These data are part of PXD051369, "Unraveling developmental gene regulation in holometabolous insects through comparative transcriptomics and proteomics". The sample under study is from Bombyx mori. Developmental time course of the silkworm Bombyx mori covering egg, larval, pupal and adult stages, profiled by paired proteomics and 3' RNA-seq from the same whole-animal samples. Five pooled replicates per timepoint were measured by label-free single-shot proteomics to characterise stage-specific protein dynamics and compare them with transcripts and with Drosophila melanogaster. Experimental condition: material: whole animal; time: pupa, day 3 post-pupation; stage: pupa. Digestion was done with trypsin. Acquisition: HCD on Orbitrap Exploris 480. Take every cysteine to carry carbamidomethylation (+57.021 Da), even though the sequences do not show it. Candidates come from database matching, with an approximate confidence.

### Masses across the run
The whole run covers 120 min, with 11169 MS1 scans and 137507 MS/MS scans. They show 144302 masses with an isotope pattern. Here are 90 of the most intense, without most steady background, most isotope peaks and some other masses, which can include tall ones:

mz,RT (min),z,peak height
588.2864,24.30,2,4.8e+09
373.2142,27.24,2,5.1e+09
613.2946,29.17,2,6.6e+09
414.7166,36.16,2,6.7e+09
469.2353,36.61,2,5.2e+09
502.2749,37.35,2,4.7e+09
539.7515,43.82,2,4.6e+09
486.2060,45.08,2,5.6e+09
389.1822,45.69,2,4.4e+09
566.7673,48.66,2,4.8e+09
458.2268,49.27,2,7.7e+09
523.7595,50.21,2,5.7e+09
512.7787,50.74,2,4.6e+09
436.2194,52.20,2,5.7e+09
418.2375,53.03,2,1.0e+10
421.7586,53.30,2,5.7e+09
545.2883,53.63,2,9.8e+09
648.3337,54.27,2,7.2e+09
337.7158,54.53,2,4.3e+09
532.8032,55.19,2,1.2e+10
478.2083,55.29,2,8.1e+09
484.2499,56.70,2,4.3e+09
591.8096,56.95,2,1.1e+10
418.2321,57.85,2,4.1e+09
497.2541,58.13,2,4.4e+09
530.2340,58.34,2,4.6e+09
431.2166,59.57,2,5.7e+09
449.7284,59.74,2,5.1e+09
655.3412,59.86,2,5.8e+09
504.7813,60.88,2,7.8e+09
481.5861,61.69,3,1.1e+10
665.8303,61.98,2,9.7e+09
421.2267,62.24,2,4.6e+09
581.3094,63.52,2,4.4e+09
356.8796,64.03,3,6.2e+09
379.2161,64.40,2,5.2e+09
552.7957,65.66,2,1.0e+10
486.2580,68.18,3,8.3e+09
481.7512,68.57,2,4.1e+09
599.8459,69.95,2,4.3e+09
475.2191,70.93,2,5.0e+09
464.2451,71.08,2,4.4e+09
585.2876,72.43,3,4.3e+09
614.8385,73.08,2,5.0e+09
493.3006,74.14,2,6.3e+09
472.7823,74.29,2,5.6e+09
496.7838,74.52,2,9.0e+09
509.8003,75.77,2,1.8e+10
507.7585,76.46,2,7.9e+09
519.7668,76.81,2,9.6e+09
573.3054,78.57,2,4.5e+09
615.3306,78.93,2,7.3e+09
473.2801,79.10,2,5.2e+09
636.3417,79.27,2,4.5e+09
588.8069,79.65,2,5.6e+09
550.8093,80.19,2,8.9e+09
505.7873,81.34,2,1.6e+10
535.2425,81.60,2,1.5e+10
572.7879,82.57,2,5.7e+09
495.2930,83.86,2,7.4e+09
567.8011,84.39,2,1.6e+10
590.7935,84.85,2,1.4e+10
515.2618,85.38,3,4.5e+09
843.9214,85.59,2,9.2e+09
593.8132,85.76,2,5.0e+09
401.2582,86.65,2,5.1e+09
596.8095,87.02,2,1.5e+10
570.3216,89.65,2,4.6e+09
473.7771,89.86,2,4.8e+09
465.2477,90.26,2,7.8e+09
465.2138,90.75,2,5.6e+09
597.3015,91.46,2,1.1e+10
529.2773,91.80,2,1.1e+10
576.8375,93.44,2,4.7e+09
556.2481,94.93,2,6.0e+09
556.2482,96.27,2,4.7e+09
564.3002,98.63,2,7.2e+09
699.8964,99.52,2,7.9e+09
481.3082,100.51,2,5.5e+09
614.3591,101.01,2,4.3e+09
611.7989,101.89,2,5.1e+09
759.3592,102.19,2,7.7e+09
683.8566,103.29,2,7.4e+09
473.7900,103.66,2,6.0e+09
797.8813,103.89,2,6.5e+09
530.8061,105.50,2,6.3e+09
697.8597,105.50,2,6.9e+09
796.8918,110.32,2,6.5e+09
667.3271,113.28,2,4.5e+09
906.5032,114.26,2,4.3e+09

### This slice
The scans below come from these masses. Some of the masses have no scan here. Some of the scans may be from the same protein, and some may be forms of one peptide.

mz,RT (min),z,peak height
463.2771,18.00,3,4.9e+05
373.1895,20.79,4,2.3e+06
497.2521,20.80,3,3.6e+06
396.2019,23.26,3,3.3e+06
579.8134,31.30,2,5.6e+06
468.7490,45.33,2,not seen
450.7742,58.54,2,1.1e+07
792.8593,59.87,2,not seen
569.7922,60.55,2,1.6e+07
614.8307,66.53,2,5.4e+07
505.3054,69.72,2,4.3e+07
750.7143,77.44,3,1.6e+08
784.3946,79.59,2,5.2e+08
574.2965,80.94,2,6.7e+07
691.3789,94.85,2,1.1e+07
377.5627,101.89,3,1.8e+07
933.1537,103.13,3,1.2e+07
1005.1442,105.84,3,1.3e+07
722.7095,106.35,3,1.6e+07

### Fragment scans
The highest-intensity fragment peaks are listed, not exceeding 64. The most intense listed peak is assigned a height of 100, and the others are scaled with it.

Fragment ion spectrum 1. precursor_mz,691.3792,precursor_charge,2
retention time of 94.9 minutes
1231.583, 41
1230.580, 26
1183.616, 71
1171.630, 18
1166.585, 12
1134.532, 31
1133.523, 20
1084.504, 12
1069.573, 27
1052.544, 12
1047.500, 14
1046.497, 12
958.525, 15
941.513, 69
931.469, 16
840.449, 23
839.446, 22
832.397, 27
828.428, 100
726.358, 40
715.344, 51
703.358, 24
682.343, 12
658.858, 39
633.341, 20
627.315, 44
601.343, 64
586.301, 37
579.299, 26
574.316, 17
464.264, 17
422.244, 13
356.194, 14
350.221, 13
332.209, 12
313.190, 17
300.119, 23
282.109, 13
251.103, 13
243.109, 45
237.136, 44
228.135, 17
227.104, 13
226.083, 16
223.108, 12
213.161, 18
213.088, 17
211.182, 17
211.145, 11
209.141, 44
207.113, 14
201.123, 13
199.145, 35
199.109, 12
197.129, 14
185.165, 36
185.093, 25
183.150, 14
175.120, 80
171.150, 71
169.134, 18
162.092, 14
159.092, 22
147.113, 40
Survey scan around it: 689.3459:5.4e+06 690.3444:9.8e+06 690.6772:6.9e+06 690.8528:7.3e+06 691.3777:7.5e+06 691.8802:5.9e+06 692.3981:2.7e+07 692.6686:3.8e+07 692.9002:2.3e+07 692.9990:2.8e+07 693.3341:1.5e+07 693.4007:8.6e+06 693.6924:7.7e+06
Interpretation: VVNQLLEFTYR
Estimated probability: 99%
Explained peaks:
1231.583, 41 "unassigned"
1230.580, 26 "unassigned"
1183.616, 71 "y9"
1171.630, 18 "unassigned"
1166.585, 12 "y9-NH3"
1134.532, 31 "unassigned"
1133.523, 20 "unassigned"
1084.504, 12 "unassigned"
1069.573, 27 "y8"
1052.544, 12 "y8-NH3"
1047.500, 14 "unassigned"
1046.497, 12 "unassigned"
958.525, 15 "unassigned"
941.513, 69 "y7"
931.469, 16 "unassigned"
840.449, 23 "unassigned"
839.446, 22 "unassigned"
832.397, 27 "unassigned"
828.428, 100 "y6"
726.358, 40 "unassigned"
715.344, 51 "y5"
703.358, 24 "unassigned"
682.343, 12 "unassigned"
658.858, 39 "unassigned"
633.341, 20 "unassigned"
627.315, 44 "unassigned"
601.343, 64 "unassigned"
586.301, 37 "y4"
579.299, 26 "unassigned"
574.316, 17 "unassigned"
464.264, 17 "unassigned"
422.244, 13 "unassigned"
356.194, 14 "int. NQL"
350.221, 13 "unassigned"
332.209, 12 "unassigned"
313.190, 17 "b3"
300.119, 23 "unassigned"
282.109, 13 "unassigned"
251.103, 13 "unassigned"
243.109, 45 "unassigned"
237.136, 44 "unassigned"
228.135, 17 "unassigned"
227.104, 13 "unassigned"
226.083, 16 "unassigned"
223.108, 12 "unassigned"
213.161, 18 "unassigned"
213.088, 17 "unassigned"
211.182, 17 "unassigned"
211.145, 11 "unassigned"
209.141, 44 "unassigned"
207.113, 14 "unassigned"
201.123, 13 "unassigned"
199.145, 35 "b2"
199.109, 12 "unassigned"
197.129, 14 "unassigned"
185.165, 36 "unassigned"
185.093, 25 "unassigned"
183.150, 14 "unassigned"
175.120, 80 "y1"
171.150, 71 "a2"
169.134, 18 "unassigned"
162.092, 14 "unassigned"
159.092, 22 "unassigned"
147.113, 40 "unassigned"

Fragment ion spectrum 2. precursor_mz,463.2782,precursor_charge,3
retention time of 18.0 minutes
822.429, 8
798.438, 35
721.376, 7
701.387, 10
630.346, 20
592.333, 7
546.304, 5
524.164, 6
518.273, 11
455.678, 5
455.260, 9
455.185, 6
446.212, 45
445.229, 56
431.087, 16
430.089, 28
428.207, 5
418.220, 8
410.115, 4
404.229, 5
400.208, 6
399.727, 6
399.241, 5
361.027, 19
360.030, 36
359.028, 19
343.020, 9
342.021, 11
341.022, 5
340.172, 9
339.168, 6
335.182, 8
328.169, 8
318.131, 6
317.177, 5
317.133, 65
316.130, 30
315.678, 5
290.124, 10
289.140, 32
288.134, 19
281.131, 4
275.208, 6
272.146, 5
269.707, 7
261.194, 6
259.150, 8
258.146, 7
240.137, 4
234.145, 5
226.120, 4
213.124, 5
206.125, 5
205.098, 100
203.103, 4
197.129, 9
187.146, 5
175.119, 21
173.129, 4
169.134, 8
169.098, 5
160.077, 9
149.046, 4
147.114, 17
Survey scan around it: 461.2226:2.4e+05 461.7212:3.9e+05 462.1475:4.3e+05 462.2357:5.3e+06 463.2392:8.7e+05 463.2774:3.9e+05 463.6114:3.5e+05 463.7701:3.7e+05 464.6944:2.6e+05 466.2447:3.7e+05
Interpretation: KKPVITETTDKK
Estimated probability: 60%
Explained peaks:
822.429, 8 "y7"
798.438, 35 "unassigned"
721.376, 7 "y6"
701.387, 10 "unassigned"
630.346, 20 "unassigned"
592.333, 7 "y5"
546.304, 5 "unassigned"
524.164, 6 "unassigned"
518.273, 11 "unassigned"
455.678, 5 "unassigned"
455.260, 9 "unassigned"
455.185, 6 "unassigned"
446.212, 45 "unassigned"
445.229, 56 "unassigned"
431.087, 16 "unassigned"
430.089, 28 "unassigned"
428.207, 5 "unassigned"
418.220, 8 "unassigned"
410.115, 4 "unassigned"
404.229, 5 "unassigned"
400.208, 6 "unassigned"
399.727, 6 "unassigned"
399.241, 5 "unassigned"
361.027, 19 "unassigned"
360.030, 36 "unassigned"
359.028, 19 "unassigned"
343.020, 9 "unassigned"
342.021, 11 "unassigned"
341.022, 5 "unassigned"
340.172, 9 "unassigned"
339.168, 6 "unassigned"
335.182, 8 "unassigned"
328.169, 8 "unassigned"
318.131, 6 "unassigned"
317.177, 5 "unassigned"
317.133, 65 "unassigned"
316.130, 30 "unassigned"
315.678, 5 "unassigned"
290.124, 10 "unassigned"
289.140, 32 "unassigned"
288.134, 19 "unassigned"
281.131, 4 "unassigned"
275.208, 6 "y2"
272.146, 5 "unassigned"
269.707, 7 "unassigned"
261.194, 6 "unassigned"
259.150, 8 "unassigned"
258.146, 7 "unassigned"
240.137, 4 "unassigned"
234.145, 5 "unassigned"
226.120, 4 "unassigned"
213.124, 5 "unassigned"
206.125, 5 "unassigned"
205.098, 100 "unassigned"
203.103, 4 "unassigned"
197.129, 9 "unassigned"
187.146, 5 "unassigned"
175.119, 21 "unassigned"
173.129, 4 "unassigned"
169.134, 8 "unassigned"
169.098, 5 "unassigned"
160.077, 9 "unassigned"
149.046, 4 "unassigned"
147.114, 17 "y1"

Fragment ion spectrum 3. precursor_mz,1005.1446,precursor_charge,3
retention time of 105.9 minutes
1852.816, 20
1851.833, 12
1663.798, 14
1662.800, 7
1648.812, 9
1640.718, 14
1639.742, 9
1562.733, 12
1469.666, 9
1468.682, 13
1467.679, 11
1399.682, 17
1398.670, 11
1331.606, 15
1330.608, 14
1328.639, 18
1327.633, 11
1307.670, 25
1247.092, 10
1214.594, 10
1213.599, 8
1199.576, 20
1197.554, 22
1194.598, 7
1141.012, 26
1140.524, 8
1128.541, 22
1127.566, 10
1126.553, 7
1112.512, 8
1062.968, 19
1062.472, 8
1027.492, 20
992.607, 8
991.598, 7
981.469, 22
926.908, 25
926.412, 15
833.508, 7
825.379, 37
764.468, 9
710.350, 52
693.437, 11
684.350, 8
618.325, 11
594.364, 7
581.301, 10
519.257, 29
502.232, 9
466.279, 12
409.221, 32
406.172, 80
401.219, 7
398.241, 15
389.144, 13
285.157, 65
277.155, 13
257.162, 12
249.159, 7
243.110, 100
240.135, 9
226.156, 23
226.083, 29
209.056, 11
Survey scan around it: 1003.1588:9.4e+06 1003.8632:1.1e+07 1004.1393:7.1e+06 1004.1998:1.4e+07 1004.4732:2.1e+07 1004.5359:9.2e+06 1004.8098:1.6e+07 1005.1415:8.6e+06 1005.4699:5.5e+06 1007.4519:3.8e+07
Interpretation: none found
Several fragments fit a peptide of similar m/z: GNLIPKPASLVASVTYANSVSMLDDKYR, 3+, precursor 1003.86. Ions: b3 285.157, b4 398.241, y3 466.279, y4 581.301, b10 991.598, y8 1027.492, y9 1126.553, y11 1327.633, y12 1398.670

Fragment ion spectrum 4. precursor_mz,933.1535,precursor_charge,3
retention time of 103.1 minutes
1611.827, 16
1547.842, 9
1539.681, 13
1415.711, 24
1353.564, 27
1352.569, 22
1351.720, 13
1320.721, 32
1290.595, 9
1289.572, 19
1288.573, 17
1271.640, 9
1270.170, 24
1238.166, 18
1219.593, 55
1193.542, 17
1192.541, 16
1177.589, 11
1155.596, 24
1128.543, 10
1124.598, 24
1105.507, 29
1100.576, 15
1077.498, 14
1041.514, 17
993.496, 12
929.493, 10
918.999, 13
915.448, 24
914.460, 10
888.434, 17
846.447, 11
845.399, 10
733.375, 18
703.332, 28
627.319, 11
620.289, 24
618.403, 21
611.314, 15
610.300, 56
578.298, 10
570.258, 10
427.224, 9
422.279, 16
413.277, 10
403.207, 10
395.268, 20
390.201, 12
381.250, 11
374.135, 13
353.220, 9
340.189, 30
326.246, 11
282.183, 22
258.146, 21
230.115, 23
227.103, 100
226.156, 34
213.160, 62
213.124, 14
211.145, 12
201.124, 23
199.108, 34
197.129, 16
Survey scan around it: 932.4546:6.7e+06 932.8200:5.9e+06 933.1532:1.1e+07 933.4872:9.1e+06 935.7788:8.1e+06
Interpretation: SAVPEISFEPKPVPVPEM[+15.9949]ILTENEK as its M+1 isotope
Estimated probability: 90%
Explained peaks:
1611.827, 16 "y14"
1547.842, 9 "y14-CH4SO"
1539.681, 13 "unassigned"
1415.711, 24 "y12"
1353.564, 27 "unassigned"
1352.569, 22 "unassigned"
1351.720, 13 "y12-CH4SO"
1320.721, 32 "unassigned"
1290.595, 9 "unassigned"
1289.572, 19 "unassigned"
1288.573, 17 "unassigned"
1271.640, 9 "unassigned"
1270.170, 24 "y22++"
1238.166, 18 "y22-CH4SO++"
1219.593, 55 "y10"
1193.542, 17 "unassigned"
1192.541, 16 "unassigned"
1177.589, 11 "unassigned"
1155.596, 24 "y10-CH4SO"
1128.543, 10 "unassigned"
1124.598, 24 "unassigned"
1105.507, 29 "y9-NH3"
1100.576, 15 "y19++"
1077.498, 14 "unassigned"
1041.514, 17 "unassigned"
993.496, 12 "y8"
929.493, 10 "y8-CH4SO"
918.999, 13 "y16++"
915.448, 24 "unassigned"
914.460, 10 "unassigned"
888.434, 17 "unassigned"
846.447, 11 "y7"
845.399, 10 "unassigned"
733.375, 18 "y6"
703.332, 28 "int. PEISFE"
627.319, 11 "unassigned"
620.289, 24 "y5"
618.403, 21 "int. PKPVPV"
611.314, 15 "unassigned"
610.300, 56 "y10++"
578.298, 10 "y10-CH4SO++"
570.258, 10 "int. PVPEM[+15.9949]"
427.224, 9 "int. PEIS"
422.279, 16 "int. PKPV"
413.277, 10 "unassigned"
403.207, 10 "unassigned"
395.268, 20 "unassigned"
390.201, 12 "y3"
381.250, 11 "unassigned"
374.135, 13 "unassigned"
353.220, 9 "unassigned"
340.189, 30 "int. PEI"
326.246, 11 "unassigned"
282.183, 22 "unassigned"
258.146, 21 "b3"
230.115, 23 "unassigned"
227.103, 100 "unassigned"
226.156, 34 "unassigned"
213.160, 62 "unassigned"
213.124, 14 "unassigned"
211.145, 12 "unassigned"
201.124, 23 "unassigned"
199.108, 34 "unassigned"
197.129, 16 "unassigned"

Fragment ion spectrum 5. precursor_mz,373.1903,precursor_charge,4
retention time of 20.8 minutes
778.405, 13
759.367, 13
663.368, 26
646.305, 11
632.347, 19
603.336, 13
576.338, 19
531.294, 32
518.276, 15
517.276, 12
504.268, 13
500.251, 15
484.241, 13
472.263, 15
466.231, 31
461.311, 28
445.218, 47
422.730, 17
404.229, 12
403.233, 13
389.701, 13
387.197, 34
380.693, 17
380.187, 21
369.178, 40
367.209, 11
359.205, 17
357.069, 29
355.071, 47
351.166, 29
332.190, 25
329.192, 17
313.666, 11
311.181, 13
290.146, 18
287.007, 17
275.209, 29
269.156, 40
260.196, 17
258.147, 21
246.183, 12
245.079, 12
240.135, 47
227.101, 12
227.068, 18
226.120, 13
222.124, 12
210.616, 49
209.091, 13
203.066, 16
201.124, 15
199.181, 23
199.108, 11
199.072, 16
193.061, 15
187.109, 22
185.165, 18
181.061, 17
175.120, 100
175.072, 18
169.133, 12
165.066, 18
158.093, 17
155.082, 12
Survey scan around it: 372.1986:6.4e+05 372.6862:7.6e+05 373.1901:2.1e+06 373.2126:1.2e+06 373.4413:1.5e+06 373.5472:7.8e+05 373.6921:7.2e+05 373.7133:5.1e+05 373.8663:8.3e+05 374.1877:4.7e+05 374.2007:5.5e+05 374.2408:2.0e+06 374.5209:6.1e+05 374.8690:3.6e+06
Interpretation: EKEPVEDSDSVKK
Estimated probability: 99%
Explained peaks:
778.405, 13 "y7"
759.367, 13 "unassigned"
663.368, 26 "y6"
646.305, 11 "unassigned"
632.347, 19 "unassigned"
603.336, 13 "unassigned"
576.338, 19 "y5"
531.294, 32 "unassigned"
518.276, 15 "unassigned"
517.276, 12 "unassigned"
504.268, 13 "unassigned"
500.251, 15 "unassigned"
484.241, 13 "b4"
472.263, 15 "unassigned"
466.231, 31 "b4-H2O"
461.311, 28 "y4"
445.218, 47 "y8-H2O++"
422.730, 17 "unassigned"
404.229, 12 "unassigned"
403.233, 13 "unassigned"
389.701, 13 "y7++"
387.197, 34 "b3"
380.693, 17 "y7-H2O++"
380.187, 21 "unassigned"
369.178, 40 "b3-H2O"
367.209, 11 "unassigned"
359.205, 17 "unassigned"
357.069, 29 "unassigned"
355.071, 47 "unassigned"
351.166, 29 "unassigned"
332.190, 25 "y6++"
329.192, 17 "unassigned"
313.666, 11 "unassigned"
311.181, 13 "unassigned"
290.146, 18 "unassigned"
287.007, 17 "unassigned"
275.209, 29 "y2"
269.156, 40 "unassigned"
260.196, 17 "unassigned"
258.147, 21 "b2"
246.183, 12 "unassigned"
245.079, 12 "unassigned"
240.135, 47 "b2-H2O"
227.101, 12 "unassigned"
227.068, 18 "unassigned"
226.120, 13 "unassigned"
222.124, 12 "unassigned"
210.616, 49 "unassigned"
209.091, 13 "unassigned"
203.066, 16 "unassigned"
201.124, 15 "unassigned"
199.181, 23 "unassigned"
199.108, 11 "unassigned"
199.072, 16 "unassigned"
193.061, 15 "unassigned"
187.109, 22 "unassigned"
185.165, 18 "unassigned"
181.061, 17 "unassigned"
175.120, 100 "unassigned"
175.072, 18 "unassigned"
169.133, 12 "unassigned"
165.066, 18 "unassigned"
158.093, 17 "unassigned"
155.082, 12 "unassigned"

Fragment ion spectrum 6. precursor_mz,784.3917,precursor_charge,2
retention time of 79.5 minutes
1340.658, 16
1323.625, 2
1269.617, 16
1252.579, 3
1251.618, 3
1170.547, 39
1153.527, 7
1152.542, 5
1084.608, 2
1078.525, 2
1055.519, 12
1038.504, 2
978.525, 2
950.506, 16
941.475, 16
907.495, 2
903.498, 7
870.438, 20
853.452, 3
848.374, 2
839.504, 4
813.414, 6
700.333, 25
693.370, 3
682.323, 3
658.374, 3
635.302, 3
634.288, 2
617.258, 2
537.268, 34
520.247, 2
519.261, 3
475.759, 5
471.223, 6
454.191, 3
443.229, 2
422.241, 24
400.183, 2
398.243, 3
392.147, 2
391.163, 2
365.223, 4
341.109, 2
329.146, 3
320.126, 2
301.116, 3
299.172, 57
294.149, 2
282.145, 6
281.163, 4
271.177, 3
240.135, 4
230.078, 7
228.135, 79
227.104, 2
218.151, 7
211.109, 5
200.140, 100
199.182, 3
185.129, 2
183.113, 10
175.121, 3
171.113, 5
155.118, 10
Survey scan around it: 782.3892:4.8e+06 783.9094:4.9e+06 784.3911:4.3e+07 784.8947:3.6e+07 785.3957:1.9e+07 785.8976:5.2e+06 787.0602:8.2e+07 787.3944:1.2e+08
Interpretation: none found

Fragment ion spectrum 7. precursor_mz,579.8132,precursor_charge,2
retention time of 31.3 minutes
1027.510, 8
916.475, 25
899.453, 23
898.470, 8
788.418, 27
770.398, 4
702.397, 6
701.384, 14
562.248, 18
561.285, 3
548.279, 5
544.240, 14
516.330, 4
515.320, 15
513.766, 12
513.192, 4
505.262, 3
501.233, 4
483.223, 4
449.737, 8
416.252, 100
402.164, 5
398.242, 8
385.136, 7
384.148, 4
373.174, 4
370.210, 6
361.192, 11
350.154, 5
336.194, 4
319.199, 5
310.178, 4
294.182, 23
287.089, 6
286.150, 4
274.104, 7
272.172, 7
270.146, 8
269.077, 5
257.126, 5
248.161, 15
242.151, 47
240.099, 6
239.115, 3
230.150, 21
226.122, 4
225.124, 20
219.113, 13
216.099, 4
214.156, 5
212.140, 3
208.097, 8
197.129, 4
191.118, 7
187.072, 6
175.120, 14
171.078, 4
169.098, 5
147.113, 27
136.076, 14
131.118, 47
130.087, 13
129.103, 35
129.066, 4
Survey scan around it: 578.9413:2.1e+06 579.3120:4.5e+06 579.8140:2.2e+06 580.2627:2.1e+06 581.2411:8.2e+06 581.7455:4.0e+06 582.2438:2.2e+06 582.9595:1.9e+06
Interpretation: LQQSGEVPATK as its M+1 isotope
Estimated probability: 99%
Explained peaks:
1027.510, 8 "y10-NH3"
916.475, 25 "y9"
899.453, 23 "y9-NH3"
898.470, 8 "y9-H2O"
788.418, 27 "y8"
770.398, 4 "unassigned"
702.397, 6 "unassigned"
701.384, 14 "y7"
562.248, 18 "unassigned"
561.285, 3 "unassigned"
548.279, 5 "unassigned"
544.240, 14 "unassigned"
516.330, 4 "unassigned"
515.320, 15 "y5"
513.766, 12 "y10-H2O++"
513.192, 4 "unassigned"
505.262, 3 "unassigned"
501.233, 4 "unassigned"
483.223, 4 "unassigned"
449.737, 8 "y9-H2O++"
416.252, 100 "y4"
402.164, 5 "int. QSGE"
398.242, 8 "y4-H2O"
385.136, 7 "unassigned"
384.148, 4 "unassigned"
373.174, 4 "int. SGEV"
370.210, 6 "b3"
361.192, 11 "unassigned"
350.154, 5 "unassigned"
336.194, 4 "unassigned"
319.199, 5 "y3"
310.178, 4 "unassigned"
294.182, 23 "unassigned"
287.089, 6 "unassigned"
286.150, 4 "unassigned"
274.104, 7 "int. SGE"
272.172, 7 "unassigned"
270.146, 8 "int. PAT"
269.077, 5 "unassigned"
257.126, 5 "int. QQ"
248.161, 15 "y2"
242.151, 47 "b2"
240.099, 6 "unassigned"
239.115, 3 "unassigned"
230.150, 21 "y2-H2O"
226.122, 4 "unassigned"
225.124, 20 "b2-NH3"
219.113, 13 "unassigned"
216.099, 4 "int. QS"
214.156, 5 "a2"
212.140, 3 "unassigned"
208.097, 8 "unassigned"
197.129, 4 "int. VP"
191.118, 7 "unassigned"
187.072, 6 "int. GE"
175.120, 14 "unassigned"
171.078, 4 "unassigned"
169.098, 5 "int. PA"
147.113, 27 "y1"
136.076, 14 "unassigned"
131.118, 47 "unassigned"
130.087, 13 "y1-NH3"
129.103, 35 "y1-H2O"
129.066, 4 "unassigned"

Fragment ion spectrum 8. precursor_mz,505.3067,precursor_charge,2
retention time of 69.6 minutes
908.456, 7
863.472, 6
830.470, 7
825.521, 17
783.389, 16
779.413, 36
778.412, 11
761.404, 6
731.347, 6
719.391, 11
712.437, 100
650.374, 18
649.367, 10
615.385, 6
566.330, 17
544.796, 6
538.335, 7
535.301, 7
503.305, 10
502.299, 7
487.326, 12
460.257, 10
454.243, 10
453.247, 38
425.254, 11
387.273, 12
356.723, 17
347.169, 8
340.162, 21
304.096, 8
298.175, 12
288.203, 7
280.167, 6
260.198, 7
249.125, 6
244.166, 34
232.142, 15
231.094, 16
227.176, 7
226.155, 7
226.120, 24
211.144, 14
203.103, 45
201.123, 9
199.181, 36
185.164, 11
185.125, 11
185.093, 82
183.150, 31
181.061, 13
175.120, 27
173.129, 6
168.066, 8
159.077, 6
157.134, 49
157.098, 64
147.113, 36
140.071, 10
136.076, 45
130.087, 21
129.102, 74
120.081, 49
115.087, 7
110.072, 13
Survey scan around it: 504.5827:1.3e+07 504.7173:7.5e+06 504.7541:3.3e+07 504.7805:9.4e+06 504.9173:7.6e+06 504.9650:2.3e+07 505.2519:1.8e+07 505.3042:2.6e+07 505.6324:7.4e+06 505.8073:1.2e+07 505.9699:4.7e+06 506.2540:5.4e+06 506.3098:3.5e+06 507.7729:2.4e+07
Interpretation: SPLPQNLIK
Estimated probability: 99%
Explained peaks:
908.456, 7 "unassigned"
863.472, 6 "unassigned"
830.470, 7 "unassigned"
825.521, 17 "y7"
783.389, 16 "unassigned"
779.413, 36 "unassigned"
778.412, 11 "unassigned"
761.404, 6 "unassigned"
731.347, 6 "unassigned"
719.391, 11 "unassigned"
712.437, 100 "y6"
650.374, 18 "unassigned"
649.367, 10 "unassigned"
615.385, 6 "y5"
566.330, 17 "int. PQNLI"
544.796, 6 "unassigned"
538.335, 7 "unassigned"
535.301, 7 "unassigned"
503.305, 10 "unassigned"
502.299, 7 "unassigned"
487.326, 12 "y4"
460.257, 10 "unassigned"
454.243, 10 "unassigned"
453.247, 38 "int. LPQN"
425.254, 11 "unassigned"
387.273, 12 "unassigned"
356.723, 17 "y6++"
347.169, 8 "unassigned"
340.162, 21 "int. PQN"
304.096, 8 "unassigned"
298.175, 12 "b3"
288.203, 7 "unassigned"
280.167, 6 "b3-H2O"
260.198, 7 "y2"
249.125, 6 "unassigned"
244.166, 34 "y4++"
232.142, 15 "unassigned"
231.094, 16 "unassigned"
227.176, 7 "unassigned"
226.155, 7 "unassigned"
226.120, 24 "unassigned"
211.144, 14 "unassigned"
203.103, 45 "unassigned"
201.123, 9 "unassigned"
199.181, 36 "unassigned"
185.164, 11 "unassigned"
185.125, 11 "unassigned"
185.093, 82 "b2"
183.150, 31 "unassigned"
181.061, 13 "unassigned"
175.120, 27 "unassigned"
173.129, 6 "unassigned"
168.066, 8 "unassigned"
159.077, 6 "unassigned"
157.134, 49 "unassigned"
157.098, 64 "a2"
147.113, 36 "y1"
140.071, 10 "unassigned"
136.076, 45 "unassigned"
130.087, 21 "y1-NH3"
129.102, 74 "y1-H2O"
120.081, 49 "unassigned"
115.087, 7 "unassigned"
110.072, 13 "unassigned"
Probable second peptide in the scan: TEEFDVLR, 2+, precursor 504.75. Ions: y1 175.120, y2 288.203, y3 387.273, y4 502.299, y5 649.367, y6 778.412

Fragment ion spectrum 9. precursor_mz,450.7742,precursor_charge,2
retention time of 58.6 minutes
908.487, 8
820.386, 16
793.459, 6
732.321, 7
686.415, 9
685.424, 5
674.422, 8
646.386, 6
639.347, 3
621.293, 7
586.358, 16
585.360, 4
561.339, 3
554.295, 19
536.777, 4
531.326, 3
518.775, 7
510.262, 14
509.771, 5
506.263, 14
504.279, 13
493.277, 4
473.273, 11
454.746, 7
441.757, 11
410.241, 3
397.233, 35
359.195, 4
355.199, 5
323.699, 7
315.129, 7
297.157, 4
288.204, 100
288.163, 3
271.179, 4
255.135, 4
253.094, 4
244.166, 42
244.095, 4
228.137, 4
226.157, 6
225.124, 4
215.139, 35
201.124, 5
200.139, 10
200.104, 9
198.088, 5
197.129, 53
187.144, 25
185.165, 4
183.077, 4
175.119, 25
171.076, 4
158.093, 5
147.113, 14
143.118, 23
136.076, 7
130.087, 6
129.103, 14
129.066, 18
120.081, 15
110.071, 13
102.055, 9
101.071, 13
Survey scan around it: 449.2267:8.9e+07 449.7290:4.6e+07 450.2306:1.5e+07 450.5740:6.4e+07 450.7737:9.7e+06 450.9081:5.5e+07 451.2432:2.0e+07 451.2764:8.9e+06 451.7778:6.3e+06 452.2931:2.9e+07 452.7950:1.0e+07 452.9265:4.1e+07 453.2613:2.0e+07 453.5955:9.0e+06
Interpretation: unknown

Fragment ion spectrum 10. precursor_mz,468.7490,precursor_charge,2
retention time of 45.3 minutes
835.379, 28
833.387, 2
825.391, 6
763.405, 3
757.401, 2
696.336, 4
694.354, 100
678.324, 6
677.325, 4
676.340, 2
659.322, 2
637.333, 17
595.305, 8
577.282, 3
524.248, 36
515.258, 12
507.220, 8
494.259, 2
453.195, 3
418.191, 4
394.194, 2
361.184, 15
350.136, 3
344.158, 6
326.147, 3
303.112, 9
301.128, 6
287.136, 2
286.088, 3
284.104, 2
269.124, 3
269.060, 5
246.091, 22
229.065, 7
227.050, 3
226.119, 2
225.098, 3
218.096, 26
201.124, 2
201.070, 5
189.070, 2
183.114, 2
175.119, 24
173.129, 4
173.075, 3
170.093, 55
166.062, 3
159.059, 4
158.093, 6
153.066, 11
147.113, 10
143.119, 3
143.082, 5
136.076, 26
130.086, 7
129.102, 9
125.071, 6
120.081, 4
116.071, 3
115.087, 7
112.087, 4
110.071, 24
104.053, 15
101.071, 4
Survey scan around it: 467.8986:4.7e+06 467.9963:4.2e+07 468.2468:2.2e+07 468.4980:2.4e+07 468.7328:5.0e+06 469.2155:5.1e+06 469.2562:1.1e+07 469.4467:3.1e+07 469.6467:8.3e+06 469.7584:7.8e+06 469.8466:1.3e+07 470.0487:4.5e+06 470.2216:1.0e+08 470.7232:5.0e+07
Interpretation: no peptide assigned

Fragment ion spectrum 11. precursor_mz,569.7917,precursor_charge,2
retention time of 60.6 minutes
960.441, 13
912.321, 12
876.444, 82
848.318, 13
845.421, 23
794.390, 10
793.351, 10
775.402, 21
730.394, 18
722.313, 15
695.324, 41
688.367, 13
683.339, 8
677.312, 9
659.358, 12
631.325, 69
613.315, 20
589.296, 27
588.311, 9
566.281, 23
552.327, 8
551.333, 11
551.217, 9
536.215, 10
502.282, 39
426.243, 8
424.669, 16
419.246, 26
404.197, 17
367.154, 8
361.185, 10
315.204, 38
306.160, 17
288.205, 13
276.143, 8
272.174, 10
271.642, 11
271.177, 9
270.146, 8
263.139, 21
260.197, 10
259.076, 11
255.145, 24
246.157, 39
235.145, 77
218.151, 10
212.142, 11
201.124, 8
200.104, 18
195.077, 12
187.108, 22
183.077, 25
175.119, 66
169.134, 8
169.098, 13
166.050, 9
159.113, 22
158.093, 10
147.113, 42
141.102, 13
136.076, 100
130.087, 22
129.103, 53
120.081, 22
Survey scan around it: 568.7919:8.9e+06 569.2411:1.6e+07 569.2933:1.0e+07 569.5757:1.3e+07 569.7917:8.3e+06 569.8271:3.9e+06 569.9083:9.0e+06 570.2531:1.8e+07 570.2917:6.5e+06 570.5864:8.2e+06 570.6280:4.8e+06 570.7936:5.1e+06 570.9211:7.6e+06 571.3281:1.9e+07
Interpretation: YVTSVLDDAR
Estimated probability: 99%
Explained peaks:
960.441, 13 "unassigned"
912.321, 12 "unassigned"
876.444, 82 "y8"
848.318, 13 "unassigned"
845.421, 23 "unassigned"
794.390, 10 "unassigned"
793.351, 10 "unassigned"
775.402, 21 "y7"
730.394, 18 "unassigned"
722.313, 15 "unassigned"
695.324, 41 "unassigned"
688.367, 13 "y6"
683.339, 8 "unassigned"
677.312, 9 "unassigned"
659.358, 12 "unassigned"
631.325, 69 "unassigned"
613.315, 20 "unassigned"
589.296, 27 "y5"
588.311, 9 "unassigned"
566.281, 23 "unassigned"
552.327, 8 "unassigned"
551.333, 11 "unassigned"
551.217, 9 "unassigned"
536.215, 10 "unassigned"
502.282, 39 "unassigned"
426.243, 8 "unassigned"
424.669, 16 "unassigned"
419.246, 26 "unassigned"
404.197, 17 "unassigned"
367.154, 8 "unassigned"
361.185, 10 "y3"
315.204, 38 "unassigned"
306.160, 17 "unassigned"
288.205, 13 "unassigned"
276.143, 8 "unassigned"
272.174, 10 "unassigned"
271.642, 11 "unassigned"
271.177, 9 "unassigned"
270.146, 8 "unassigned"
263.139, 21 "b2"
260.197, 10 "unassigned"
259.076, 11 "unassigned"
255.145, 24 "unassigned"
246.157, 39 "y2"
235.145, 77 "a2"
218.151, 10 "unassigned"
212.142, 11 "unassigned"
201.124, 8 "unassigned"
200.104, 18 "unassigned"
195.077, 12 "unassigned"
187.108, 22 "unassigned"
183.077, 25 "unassigned"
175.119, 66 "y1"
169.134, 8 "unassigned"
169.098, 13 "unassigned"
166.050, 9 "unassigned"
159.113, 22 "unassigned"
158.093, 10 "y1-NH3"
147.113, 42 "unassigned"
141.102, 13 "unassigned"
136.076, 100 "Y immonium"
130.087, 22 "unassigned"
129.103, 53 "unassigned"
120.081, 22 "unassigned"

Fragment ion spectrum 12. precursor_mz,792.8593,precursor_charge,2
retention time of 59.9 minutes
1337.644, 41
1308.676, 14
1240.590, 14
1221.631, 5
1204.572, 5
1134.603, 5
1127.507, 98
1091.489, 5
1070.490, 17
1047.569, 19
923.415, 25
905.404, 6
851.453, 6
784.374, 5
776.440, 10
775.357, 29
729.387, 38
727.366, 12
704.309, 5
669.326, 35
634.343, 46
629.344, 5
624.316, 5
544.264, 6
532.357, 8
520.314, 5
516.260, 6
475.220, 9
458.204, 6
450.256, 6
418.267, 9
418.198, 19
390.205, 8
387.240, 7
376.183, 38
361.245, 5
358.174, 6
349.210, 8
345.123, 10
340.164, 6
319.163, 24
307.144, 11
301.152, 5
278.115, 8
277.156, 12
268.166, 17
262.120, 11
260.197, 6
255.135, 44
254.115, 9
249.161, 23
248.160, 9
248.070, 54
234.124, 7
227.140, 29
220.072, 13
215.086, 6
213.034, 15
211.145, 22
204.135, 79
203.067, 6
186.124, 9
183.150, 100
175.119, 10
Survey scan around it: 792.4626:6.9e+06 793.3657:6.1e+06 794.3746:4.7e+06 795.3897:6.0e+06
Interpretation: SCPIGFECPSTTTK
Estimated probability: 99%
Explained peaks:
1337.644, 41 "y12"
1308.676, 14 "unassigned"
1240.590, 14 "y11"
1221.631, 5 "unassigned"
1204.572, 5 "unassigned"
1134.603, 5 "unassigned"
1127.507, 98 "y10"
1091.489, 5 "unassigned"
1070.490, 17 "y9"
1047.569, 19 "unassigned"
923.415, 25 "y8"
905.404, 6 "y8-H2O"
851.453, 6 "unassigned"
784.374, 5 "unassigned"
776.440, 10 "unassigned"
775.357, 29 "unassigned"
729.387, 38 "unassigned"
727.366, 12 "unassigned"
704.309, 5 "int. PIGFEC"
669.326, 35 "y12++"
634.343, 46 "y6"
629.344, 5 "unassigned"
624.316, 5 "unassigned"
544.264, 6 "unassigned"
532.357, 8 "unassigned"
520.314, 5 "unassigned"
516.260, 6 "unassigned"
475.220, 9 "unassigned"
458.204, 6 "b4"
450.256, 6 "y4"
418.267, 9 "unassigned"
418.198, 19 "unassigned"
390.205, 8 "unassigned"
387.240, 7 "unassigned"
376.183, 38 "unassigned"
361.245, 5 "unassigned"
358.174, 6 "unassigned"
349.210, 8 "y3"
345.123, 10 "b3"
340.164, 6 "unassigned"
319.163, 24 "unassigned"
307.144, 11 "unassigned"
301.152, 5 "unassigned"
278.115, 8 "unassigned"
277.156, 12 "unassigned"
268.166, 17 "int. PIG"
262.120, 11 "unassigned"
260.197, 6 "unassigned"
255.135, 44 "unassigned"
254.115, 9 "unassigned"
249.161, 23 "unassigned"
248.160, 9 "y2"
248.070, 54 "b2"
234.124, 7 "unassigned"
227.140, 29 "unassigned"
220.072, 13 "a2"
215.086, 6 "unassigned"
213.034, 15 "unassigned"
211.145, 22 "unassigned"
204.135, 79 "unassigned"
203.067, 6 "unassigned"
186.124, 9 "unassigned"
183.150, 100 "unassigned"
175.119, 10 "unassigned"
Probable second peptide in the scan: IYSSSPVNLTSTSTK, 2+, precursor 792.91. Ions: b2 277.156, y8 851.453, y10 1047.569, y11 1134.603, y12 1221.631

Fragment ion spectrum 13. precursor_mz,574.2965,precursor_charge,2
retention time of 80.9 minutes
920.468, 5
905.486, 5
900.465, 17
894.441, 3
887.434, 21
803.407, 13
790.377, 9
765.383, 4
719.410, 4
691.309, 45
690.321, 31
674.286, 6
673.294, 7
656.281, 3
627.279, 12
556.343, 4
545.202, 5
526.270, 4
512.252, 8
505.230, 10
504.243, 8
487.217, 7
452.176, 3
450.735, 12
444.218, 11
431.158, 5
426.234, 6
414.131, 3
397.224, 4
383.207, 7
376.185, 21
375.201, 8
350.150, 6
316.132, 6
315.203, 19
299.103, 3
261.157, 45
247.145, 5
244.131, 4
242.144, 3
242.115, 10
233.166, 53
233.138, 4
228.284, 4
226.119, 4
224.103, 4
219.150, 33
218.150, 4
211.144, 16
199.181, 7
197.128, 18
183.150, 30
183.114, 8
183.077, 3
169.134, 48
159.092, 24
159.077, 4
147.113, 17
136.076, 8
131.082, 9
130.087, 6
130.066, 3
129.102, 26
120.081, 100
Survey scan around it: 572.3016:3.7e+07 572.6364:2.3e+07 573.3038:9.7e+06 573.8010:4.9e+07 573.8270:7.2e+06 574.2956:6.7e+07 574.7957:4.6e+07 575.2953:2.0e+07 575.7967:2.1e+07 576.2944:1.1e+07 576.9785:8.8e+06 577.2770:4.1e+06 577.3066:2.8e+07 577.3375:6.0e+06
Interpretation: none found

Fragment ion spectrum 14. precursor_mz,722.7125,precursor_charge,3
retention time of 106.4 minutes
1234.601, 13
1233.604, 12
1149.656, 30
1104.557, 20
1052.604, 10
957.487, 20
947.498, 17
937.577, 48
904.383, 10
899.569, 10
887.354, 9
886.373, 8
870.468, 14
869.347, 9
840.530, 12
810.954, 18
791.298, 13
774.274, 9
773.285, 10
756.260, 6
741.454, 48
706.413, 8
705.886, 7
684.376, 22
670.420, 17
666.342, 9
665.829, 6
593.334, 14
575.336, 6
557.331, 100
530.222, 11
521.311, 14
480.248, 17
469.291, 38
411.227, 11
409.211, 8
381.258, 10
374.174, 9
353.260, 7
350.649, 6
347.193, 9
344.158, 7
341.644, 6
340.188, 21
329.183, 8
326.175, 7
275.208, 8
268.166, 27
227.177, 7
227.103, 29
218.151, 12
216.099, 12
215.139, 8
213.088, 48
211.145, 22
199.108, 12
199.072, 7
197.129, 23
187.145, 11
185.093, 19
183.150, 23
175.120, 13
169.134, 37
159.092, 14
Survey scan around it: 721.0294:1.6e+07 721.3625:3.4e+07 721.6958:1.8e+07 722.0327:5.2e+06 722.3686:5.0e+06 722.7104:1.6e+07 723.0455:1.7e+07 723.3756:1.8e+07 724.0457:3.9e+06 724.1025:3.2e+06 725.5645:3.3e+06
Interpretation: TNQADCTILPDPVAIPIEAK
Estimated probability: 99%
Explained peaks:
1234.601, 13 "unassigned"
1233.604, 12 "unassigned"
1149.656, 30 "y11"
1104.557, 20 "unassigned"
1052.604, 10 "y10"
957.487, 20 "unassigned"
947.498, 17 "unassigned"
937.577, 48 "y9"
904.383, 10 "b8"
899.569, 10 "unassigned"
887.354, 9 "b8-NH3"
886.373, 8 "b8-H2O"
870.468, 14 "unassigned"
869.347, 9 "unassigned"
840.530, 12 "y8"
810.954, 18 "unassigned"
791.298, 13 "b7"
774.274, 9 "b7-NH3"
773.285, 10 "b7-H2O"
756.260, 6 "unassigned"
741.454, 48 "y7"
706.413, 8 "unassigned"
705.886, 7 "unassigned"
684.376, 22 "unassigned"
670.420, 17 "y6"
666.342, 9 "unassigned"
665.829, 6 "unassigned"
593.334, 14 "int. PDPVAI"
575.336, 6 "y11++"
557.331, 100 "y5"
530.222, 11 "b5"
521.311, 14 "unassigned"
480.248, 17 "int. PDPVA"
469.291, 38 "y9++"
411.227, 11 "int. PIEA"
409.211, 8 "int. PDPV"
381.258, 10 "unassigned"
374.174, 9 "unassigned"
353.260, 7 "unassigned"
350.649, 6 "unassigned"
347.193, 9 "y3"
344.158, 7 "b3"
341.644, 6 "unassigned"
340.188, 21 "int. PIE"
329.183, 8 "y3-H2O"
326.175, 7 "int. LPD"
275.208, 8 "unassigned"
268.166, 27 "int. PVA"
227.177, 7 "int. IL"
227.103, 29 "unassigned"
218.151, 12 "y2"
216.099, 12 "b2"
215.139, 8 "int. TI"
213.088, 48 "int. PD"
211.145, 22 "int. LP"
199.108, 12 "unassigned"
199.072, 7 "b2-NH3"
197.129, 23 "int. PV"
187.145, 11 "int. TI-CO"
185.093, 19 "int. PD-CO"
183.150, 23 "int. LP-CO"
175.120, 13 "unassigned"
169.134, 37 "int. PV-CO"
159.092, 14 "unassigned"

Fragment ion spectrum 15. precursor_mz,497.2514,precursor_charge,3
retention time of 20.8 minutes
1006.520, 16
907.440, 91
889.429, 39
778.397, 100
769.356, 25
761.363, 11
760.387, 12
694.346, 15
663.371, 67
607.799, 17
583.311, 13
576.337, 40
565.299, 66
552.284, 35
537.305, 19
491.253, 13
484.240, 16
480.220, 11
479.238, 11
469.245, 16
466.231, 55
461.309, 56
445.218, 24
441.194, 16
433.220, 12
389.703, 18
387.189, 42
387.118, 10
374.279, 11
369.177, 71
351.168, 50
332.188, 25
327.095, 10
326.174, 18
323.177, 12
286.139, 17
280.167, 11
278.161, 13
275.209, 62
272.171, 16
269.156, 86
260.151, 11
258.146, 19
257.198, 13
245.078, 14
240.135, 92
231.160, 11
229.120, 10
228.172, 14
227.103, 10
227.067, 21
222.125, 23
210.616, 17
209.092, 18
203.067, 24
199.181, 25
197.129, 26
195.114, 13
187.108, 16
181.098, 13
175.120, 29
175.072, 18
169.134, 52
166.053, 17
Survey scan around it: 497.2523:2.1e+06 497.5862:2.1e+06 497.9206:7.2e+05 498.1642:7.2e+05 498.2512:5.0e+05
Same neutral mass as scan 5, at another charge and at about the same time. Shared peaks include scan 5's b4, y2, y4, y5, y6, y6++, y7 and y7++.
Interpretation: EKEPVEDSDSVKK
Estimated probability: 99%
Explained peaks:
1006.520, 16 "unassigned"
907.440, 91 "y8"
889.429, 39 "y8-H2O"
778.397, 100 "y7"
769.356, 25 "unassigned"
761.363, 11 "unassigned"
760.387, 12 "y7-H2O"
694.346, 15 "b6-H2O"
663.371, 67 "y6"
607.799, 17 "y11-H2O++"
583.311, 13 "b5"
576.337, 40 "y5"
565.299, 66 "b5-H2O"
552.284, 35 "y10++"
537.305, 19 "unassigned"
491.253, 13 "p-H2O+++"
484.240, 16 "b4"
480.220, 11 "unassigned"
479.238, 11 "unassigned"
469.245, 16 "unassigned"
466.231, 55 "b4-H2O"
461.309, 56 "y4"
445.218, 24 "y8-H2O++"
441.194, 16 "unassigned"
433.220, 12 "unassigned"
389.703, 18 "y7++"
387.189, 42 "b3"
387.118, 10 "unassigned"
374.279, 11 "y3"
369.177, 71 "b3-H2O"
351.168, 50 "unassigned"
332.188, 25 "y6++"
327.095, 10 "unassigned"
326.174, 18 "int. EPV"
323.177, 12 "unassigned"
286.139, 17 "unassigned"
280.167, 11 "unassigned"
278.161, 13 "unassigned"
275.209, 62 "y2"
272.171, 16 "unassigned"
269.156, 86 "unassigned"
260.151, 11 "unassigned"
258.146, 19 "b2"
257.198, 13 "y2-H2O"
245.078, 14 "int. ED"
240.135, 92 "b2-H2O"
231.160, 11 "y4++"
229.120, 10 "int. VE"
228.172, 14 "int. VK"
227.103, 10 "int. EP"
227.067, 21 "int. ED-H2O"
222.125, 23 "unassigned"
210.616, 17 "unassigned"
209.092, 18 "int. EP-H2O"
203.067, 24 "int. DS"
199.181, 25 "unassigned"
197.129, 26 "int. PV"
195.114, 13 "unassigned"
187.108, 16 "int. SV"
181.098, 13 "unassigned"
175.120, 29 "unassigned"
175.072, 18 "int. DS-CO"
169.134, 52 "int. PV-CO"
166.053, 17 "unassigned"

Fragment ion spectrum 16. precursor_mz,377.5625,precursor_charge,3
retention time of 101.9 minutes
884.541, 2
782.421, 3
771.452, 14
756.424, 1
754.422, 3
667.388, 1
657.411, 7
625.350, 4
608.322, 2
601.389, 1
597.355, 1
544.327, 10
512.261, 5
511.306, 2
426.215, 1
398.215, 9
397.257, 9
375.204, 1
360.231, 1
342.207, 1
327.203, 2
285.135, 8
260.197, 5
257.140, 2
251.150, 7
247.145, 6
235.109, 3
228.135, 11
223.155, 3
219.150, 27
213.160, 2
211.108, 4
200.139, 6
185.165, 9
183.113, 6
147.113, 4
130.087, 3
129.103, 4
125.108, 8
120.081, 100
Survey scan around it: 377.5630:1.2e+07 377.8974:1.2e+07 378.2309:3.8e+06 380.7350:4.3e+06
Interpretation: FVLNIFHLK
Estimated probability: 99%
Explained peaks:
884.541, 2 "y7"
782.421, 3 "unassigned"
771.452, 14 "y6"
756.424, 1 "unassigned"
754.422, 3 "y6-NH3"
667.388, 1 "unassigned"
657.411, 7 "y5"
625.350, 4 "unassigned"
608.322, 2 "unassigned"
601.389, 1 "unassigned"
597.355, 1 "unassigned"
544.327, 10 "y4"
512.261, 5 "int. NIFH"
511.306, 2 "int. IFHL"
426.215, 1 "unassigned"
398.215, 9 "unassigned"
397.257, 9 "y3"
375.204, 1 "int. NIF"
360.231, 1 "b3"
342.207, 1 "unassigned"
327.203, 2 "int. VLN"
285.135, 8 "int. FH"
260.197, 5 "y2"
257.140, 2 "int. FH-CO"
251.150, 7 "int. HL"
247.145, 6 "b2"
235.109, 3 "unassigned"
228.135, 11 "int. LN"
223.155, 3 "int. HL-CO"
219.150, 27 "a2"
213.160, 2 "int. VL"
211.108, 4 "unassigned"
200.139, 6 "int. LN-CO"
185.165, 9 "int. VL-CO"
183.113, 6 "unassigned"
147.113, 4 "y1"
130.087, 3 "y1-NH3"
129.103, 4 "y1-H2O"
125.108, 8 "unassigned"
120.081, 100 "F immonium"

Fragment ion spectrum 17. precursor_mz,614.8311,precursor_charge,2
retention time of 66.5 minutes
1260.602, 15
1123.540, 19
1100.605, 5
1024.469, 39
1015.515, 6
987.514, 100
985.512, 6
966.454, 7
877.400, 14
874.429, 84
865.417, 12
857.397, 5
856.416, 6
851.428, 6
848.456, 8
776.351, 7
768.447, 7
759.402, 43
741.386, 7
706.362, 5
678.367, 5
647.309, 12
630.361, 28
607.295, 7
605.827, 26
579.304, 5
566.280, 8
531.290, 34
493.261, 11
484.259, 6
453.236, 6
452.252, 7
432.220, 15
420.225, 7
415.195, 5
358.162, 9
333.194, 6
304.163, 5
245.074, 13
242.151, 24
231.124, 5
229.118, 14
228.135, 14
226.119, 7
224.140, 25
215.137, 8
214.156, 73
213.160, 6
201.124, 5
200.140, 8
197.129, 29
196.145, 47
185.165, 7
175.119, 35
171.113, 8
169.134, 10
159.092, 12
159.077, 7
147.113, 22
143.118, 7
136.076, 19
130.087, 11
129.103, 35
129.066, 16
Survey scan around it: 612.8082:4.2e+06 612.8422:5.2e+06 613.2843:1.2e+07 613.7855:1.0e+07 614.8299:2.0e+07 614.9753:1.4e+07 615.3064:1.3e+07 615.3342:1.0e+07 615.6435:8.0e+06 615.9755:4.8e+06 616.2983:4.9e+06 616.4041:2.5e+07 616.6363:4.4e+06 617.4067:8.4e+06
Interpretation: QIIDEVVQER
Estimated probability: 99%
Explained peaks:
1260.602, 15 "unassigned"
1123.540, 19 "unassigned"
1100.605, 5 "y9"
1024.469, 39 "unassigned"
1015.515, 6 "unassigned"
987.514, 100 "y8"
985.512, 6 "unassigned"
966.454, 7 "unassigned"
877.400, 14 "unassigned"
874.429, 84 "y7"
865.417, 12 "unassigned"
857.397, 5 "y7-NH3"
856.416, 6 "y7-H2O"
851.428, 6 "unassigned"
848.456, 8 "unassigned"
776.351, 7 "unassigned"
768.447, 7 "unassigned"
759.402, 43 "y6"
741.386, 7 "y6-H2O"
706.362, 5 "unassigned"
678.367, 5 "unassigned"
647.309, 12 "unassigned"
630.361, 28 "y5"
607.295, 7 "unassigned"
605.827, 26 "p-H2O++"
579.304, 5 "unassigned"
566.280, 8 "unassigned"
531.290, 34 "y4"
493.261, 11 "unassigned"
484.259, 6 "unassigned"
453.236, 6 "b4-NH3"
452.252, 7 "b4-H2O"
432.220, 15 "y3"
420.225, 7 "unassigned"
415.195, 5 "y3-NH3"
358.162, 9 "int. IDE"
333.194, 6 "unassigned"
304.163, 5 "y2"
245.074, 13 "unassigned"
242.151, 24 "b2"
231.124, 5 "unassigned"
229.118, 14 "int. ID"
228.135, 14 "unassigned"
226.119, 7 "unassigned"
224.140, 25 "b2-H2O"
215.137, 8 "unassigned"
214.156, 73 "a2"
213.160, 6 "unassigned"
201.124, 5 "int. ID-CO"
200.140, 8 "unassigned"
197.129, 29 "unassigned"
196.145, 47 "unassigned"
185.165, 7 "unassigned"
175.119, 35 "y1"
171.113, 8 "unassigned"
169.134, 10 "unassigned"
159.092, 12 "unassigned"
159.077, 7 "unassigned"
147.113, 22 "unassigned"
143.118, 7 "unassigned"
136.076, 19 "unassigned"
130.087, 11 "unassigned"
129.103, 35 "unassigned"
129.066, 16 "unassigned"
Probable second peptide in the scan: IGGVQQHVFTEGMHFR, 3+, precursor 614.98. Ions: b2 171.113, b3 228.135, y5 647.309, y6 776.351, y7 877.400, y8 1024.469, y9 1123.540, y10 1260.602

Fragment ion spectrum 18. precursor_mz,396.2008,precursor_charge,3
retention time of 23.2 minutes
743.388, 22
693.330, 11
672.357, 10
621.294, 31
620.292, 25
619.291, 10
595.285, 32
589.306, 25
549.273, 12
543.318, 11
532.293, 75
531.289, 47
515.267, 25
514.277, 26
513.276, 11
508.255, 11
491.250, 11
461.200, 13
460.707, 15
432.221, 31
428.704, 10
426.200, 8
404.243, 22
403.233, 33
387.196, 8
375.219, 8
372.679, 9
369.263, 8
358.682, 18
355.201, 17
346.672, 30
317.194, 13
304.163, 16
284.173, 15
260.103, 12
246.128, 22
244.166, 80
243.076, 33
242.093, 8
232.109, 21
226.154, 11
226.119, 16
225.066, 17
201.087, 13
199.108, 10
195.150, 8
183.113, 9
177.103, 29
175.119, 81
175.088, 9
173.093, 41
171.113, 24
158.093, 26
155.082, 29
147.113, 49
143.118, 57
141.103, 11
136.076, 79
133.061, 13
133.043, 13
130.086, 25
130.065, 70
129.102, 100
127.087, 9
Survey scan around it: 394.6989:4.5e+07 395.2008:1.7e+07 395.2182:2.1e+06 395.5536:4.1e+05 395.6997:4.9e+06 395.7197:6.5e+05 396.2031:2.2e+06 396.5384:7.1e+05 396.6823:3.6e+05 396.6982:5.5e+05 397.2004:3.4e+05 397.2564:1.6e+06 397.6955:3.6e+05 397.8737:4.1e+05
Interpretation: AEDKAEAVEPK
Estimated probability: 90%
Explained peaks:
743.388, 22 "y7"
693.330, 11 "unassigned"
672.357, 10 "y6"
621.294, 31 "unassigned"
620.292, 25 "unassigned"
619.291, 10 "unassigned"
595.285, 32 "unassigned"
589.306, 25 "unassigned"
549.273, 12 "y10-H2O++"
543.318, 11 "y5"
532.293, 75 "unassigned"
531.289, 47 "unassigned"
515.267, 25 "unassigned"
514.277, 26 "unassigned"
513.276, 11 "unassigned"
508.255, 11 "unassigned"
491.250, 11 "unassigned"
461.200, 13 "unassigned"
460.707, 15 "unassigned"
432.221, 31 "unassigned"
428.704, 10 "unassigned"
426.200, 8 "b4-H2O"
404.243, 22 "unassigned"
403.233, 33 "unassigned"
387.196, 8 "unassigned"
375.219, 8 "unassigned"
372.679, 9 "unassigned"
369.263, 8 "unassigned"
358.682, 18 "unassigned"
355.201, 17 "y3-H2O"
346.672, 30 "unassigned"
317.194, 13 "unassigned"
304.163, 16 "unassigned"
284.173, 15 "unassigned"
260.103, 12 "unassigned"
246.128, 22 "unassigned"
244.166, 80 "y2"
243.076, 33 "unassigned"
242.093, 8 "unassigned"
232.109, 21 "unassigned"
226.154, 11 "y2-H2O"
226.119, 16 "unassigned"
225.066, 17 "unassigned"
201.087, 13 "b2"
199.108, 10 "unassigned"
195.150, 8 "unassigned"
183.113, 9 "unassigned"
177.103, 29 "unassigned"
175.119, 81 "unassigned"
175.088, 9 "unassigned"
173.093, 41 "a2"
171.113, 24 "unassigned"
158.093, 26 "unassigned"
155.082, 29 "unassigned"
147.113, 49 "y1"
143.118, 57 "unassigned"
141.103, 11 "unassigned"
136.076, 79 "unassigned"
133.061, 13 "unassigned"
133.043, 13 "unassigned"
130.086, 25 "y1-NH3"
130.065, 70 "unassigned"
129.102, 100 "y1-H2O"
127.087, 9 "unassigned"

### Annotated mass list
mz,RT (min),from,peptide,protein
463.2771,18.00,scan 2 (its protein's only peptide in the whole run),KKPVITETTDKK (uncertain),"WKF domain-containing protein (B7U2V8), if the peptide is right (rests on one peptide)"
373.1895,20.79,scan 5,EKEPVEDSDSVKK,32 kDa apolipoprotein (B9VTR5)
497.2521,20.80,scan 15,EKEPVEDSDSVKK,32 kDa apolipoprotein (B9VTR5)
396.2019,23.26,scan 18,AEDKAEAVEPK,32 kDa apolipoprotein (B9VTR5)
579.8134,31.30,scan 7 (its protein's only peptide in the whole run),LQQSGEVPATK as its M+1 isotope,Protein lin-7 homolog (A0A8R1WIW2) (rests on one peptide)
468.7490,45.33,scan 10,unlabelled,-
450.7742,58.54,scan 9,unlabelled,-
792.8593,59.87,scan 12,SCPIGFECPSTTTK,Uncharacterized protein (A0A8R2QXW4)
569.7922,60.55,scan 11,YVTSVLDDAR,Transcription initiation factor TFIID subunit 9 (A0A8R2R5T1)
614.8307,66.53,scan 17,QIIDEVVQER,32 kDa apolipoprotein (B9VTR5)
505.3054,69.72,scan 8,SPLPQNLIK,Uncharacterized protein (A0A8R2QXW4)
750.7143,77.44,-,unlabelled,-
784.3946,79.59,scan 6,unlabelled,-
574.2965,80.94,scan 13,unlabelled,-
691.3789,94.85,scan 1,VVNQLLEFTYR,Transcription initiation factor TFIID subunit 9 (A0A8R2R5T1)
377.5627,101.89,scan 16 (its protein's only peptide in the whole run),FVLNIFHLK,Exocyst complex component 5 (A0A8R1WFQ5) (rests on one peptide)
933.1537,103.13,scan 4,SAVPEISFEPKPVPVPEM[+15.9949]ILTENEK as its M+1 isotope,32 kDa apolipoprotein (B9VTR5)
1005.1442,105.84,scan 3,unlabelled,-
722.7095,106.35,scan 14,TNQADCTILPDPVAIPIEAK,32 kDa apolipoprotein (B9VTR5)

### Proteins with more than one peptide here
- Scans 1 and 11: 2 peptides of Transcription initiation factor TFIID subunit 9 (A0A8R2R5T1). These scans cover residues 39-59 of its 236 residues.
- Scans 4, 5, 14, 15, 17 and 18: 5 peptides of 32 kDa apolipoprotein (B9VTR5). These scans cover residues 178-197, 211-258 and 268-278 of its 285 residues.
- Scans 8 and 12: 2 peptides of Uncharacterized protein (A0A8R2QXW4). These scans cover residues 72-80 and 210-223 of its 275 residues.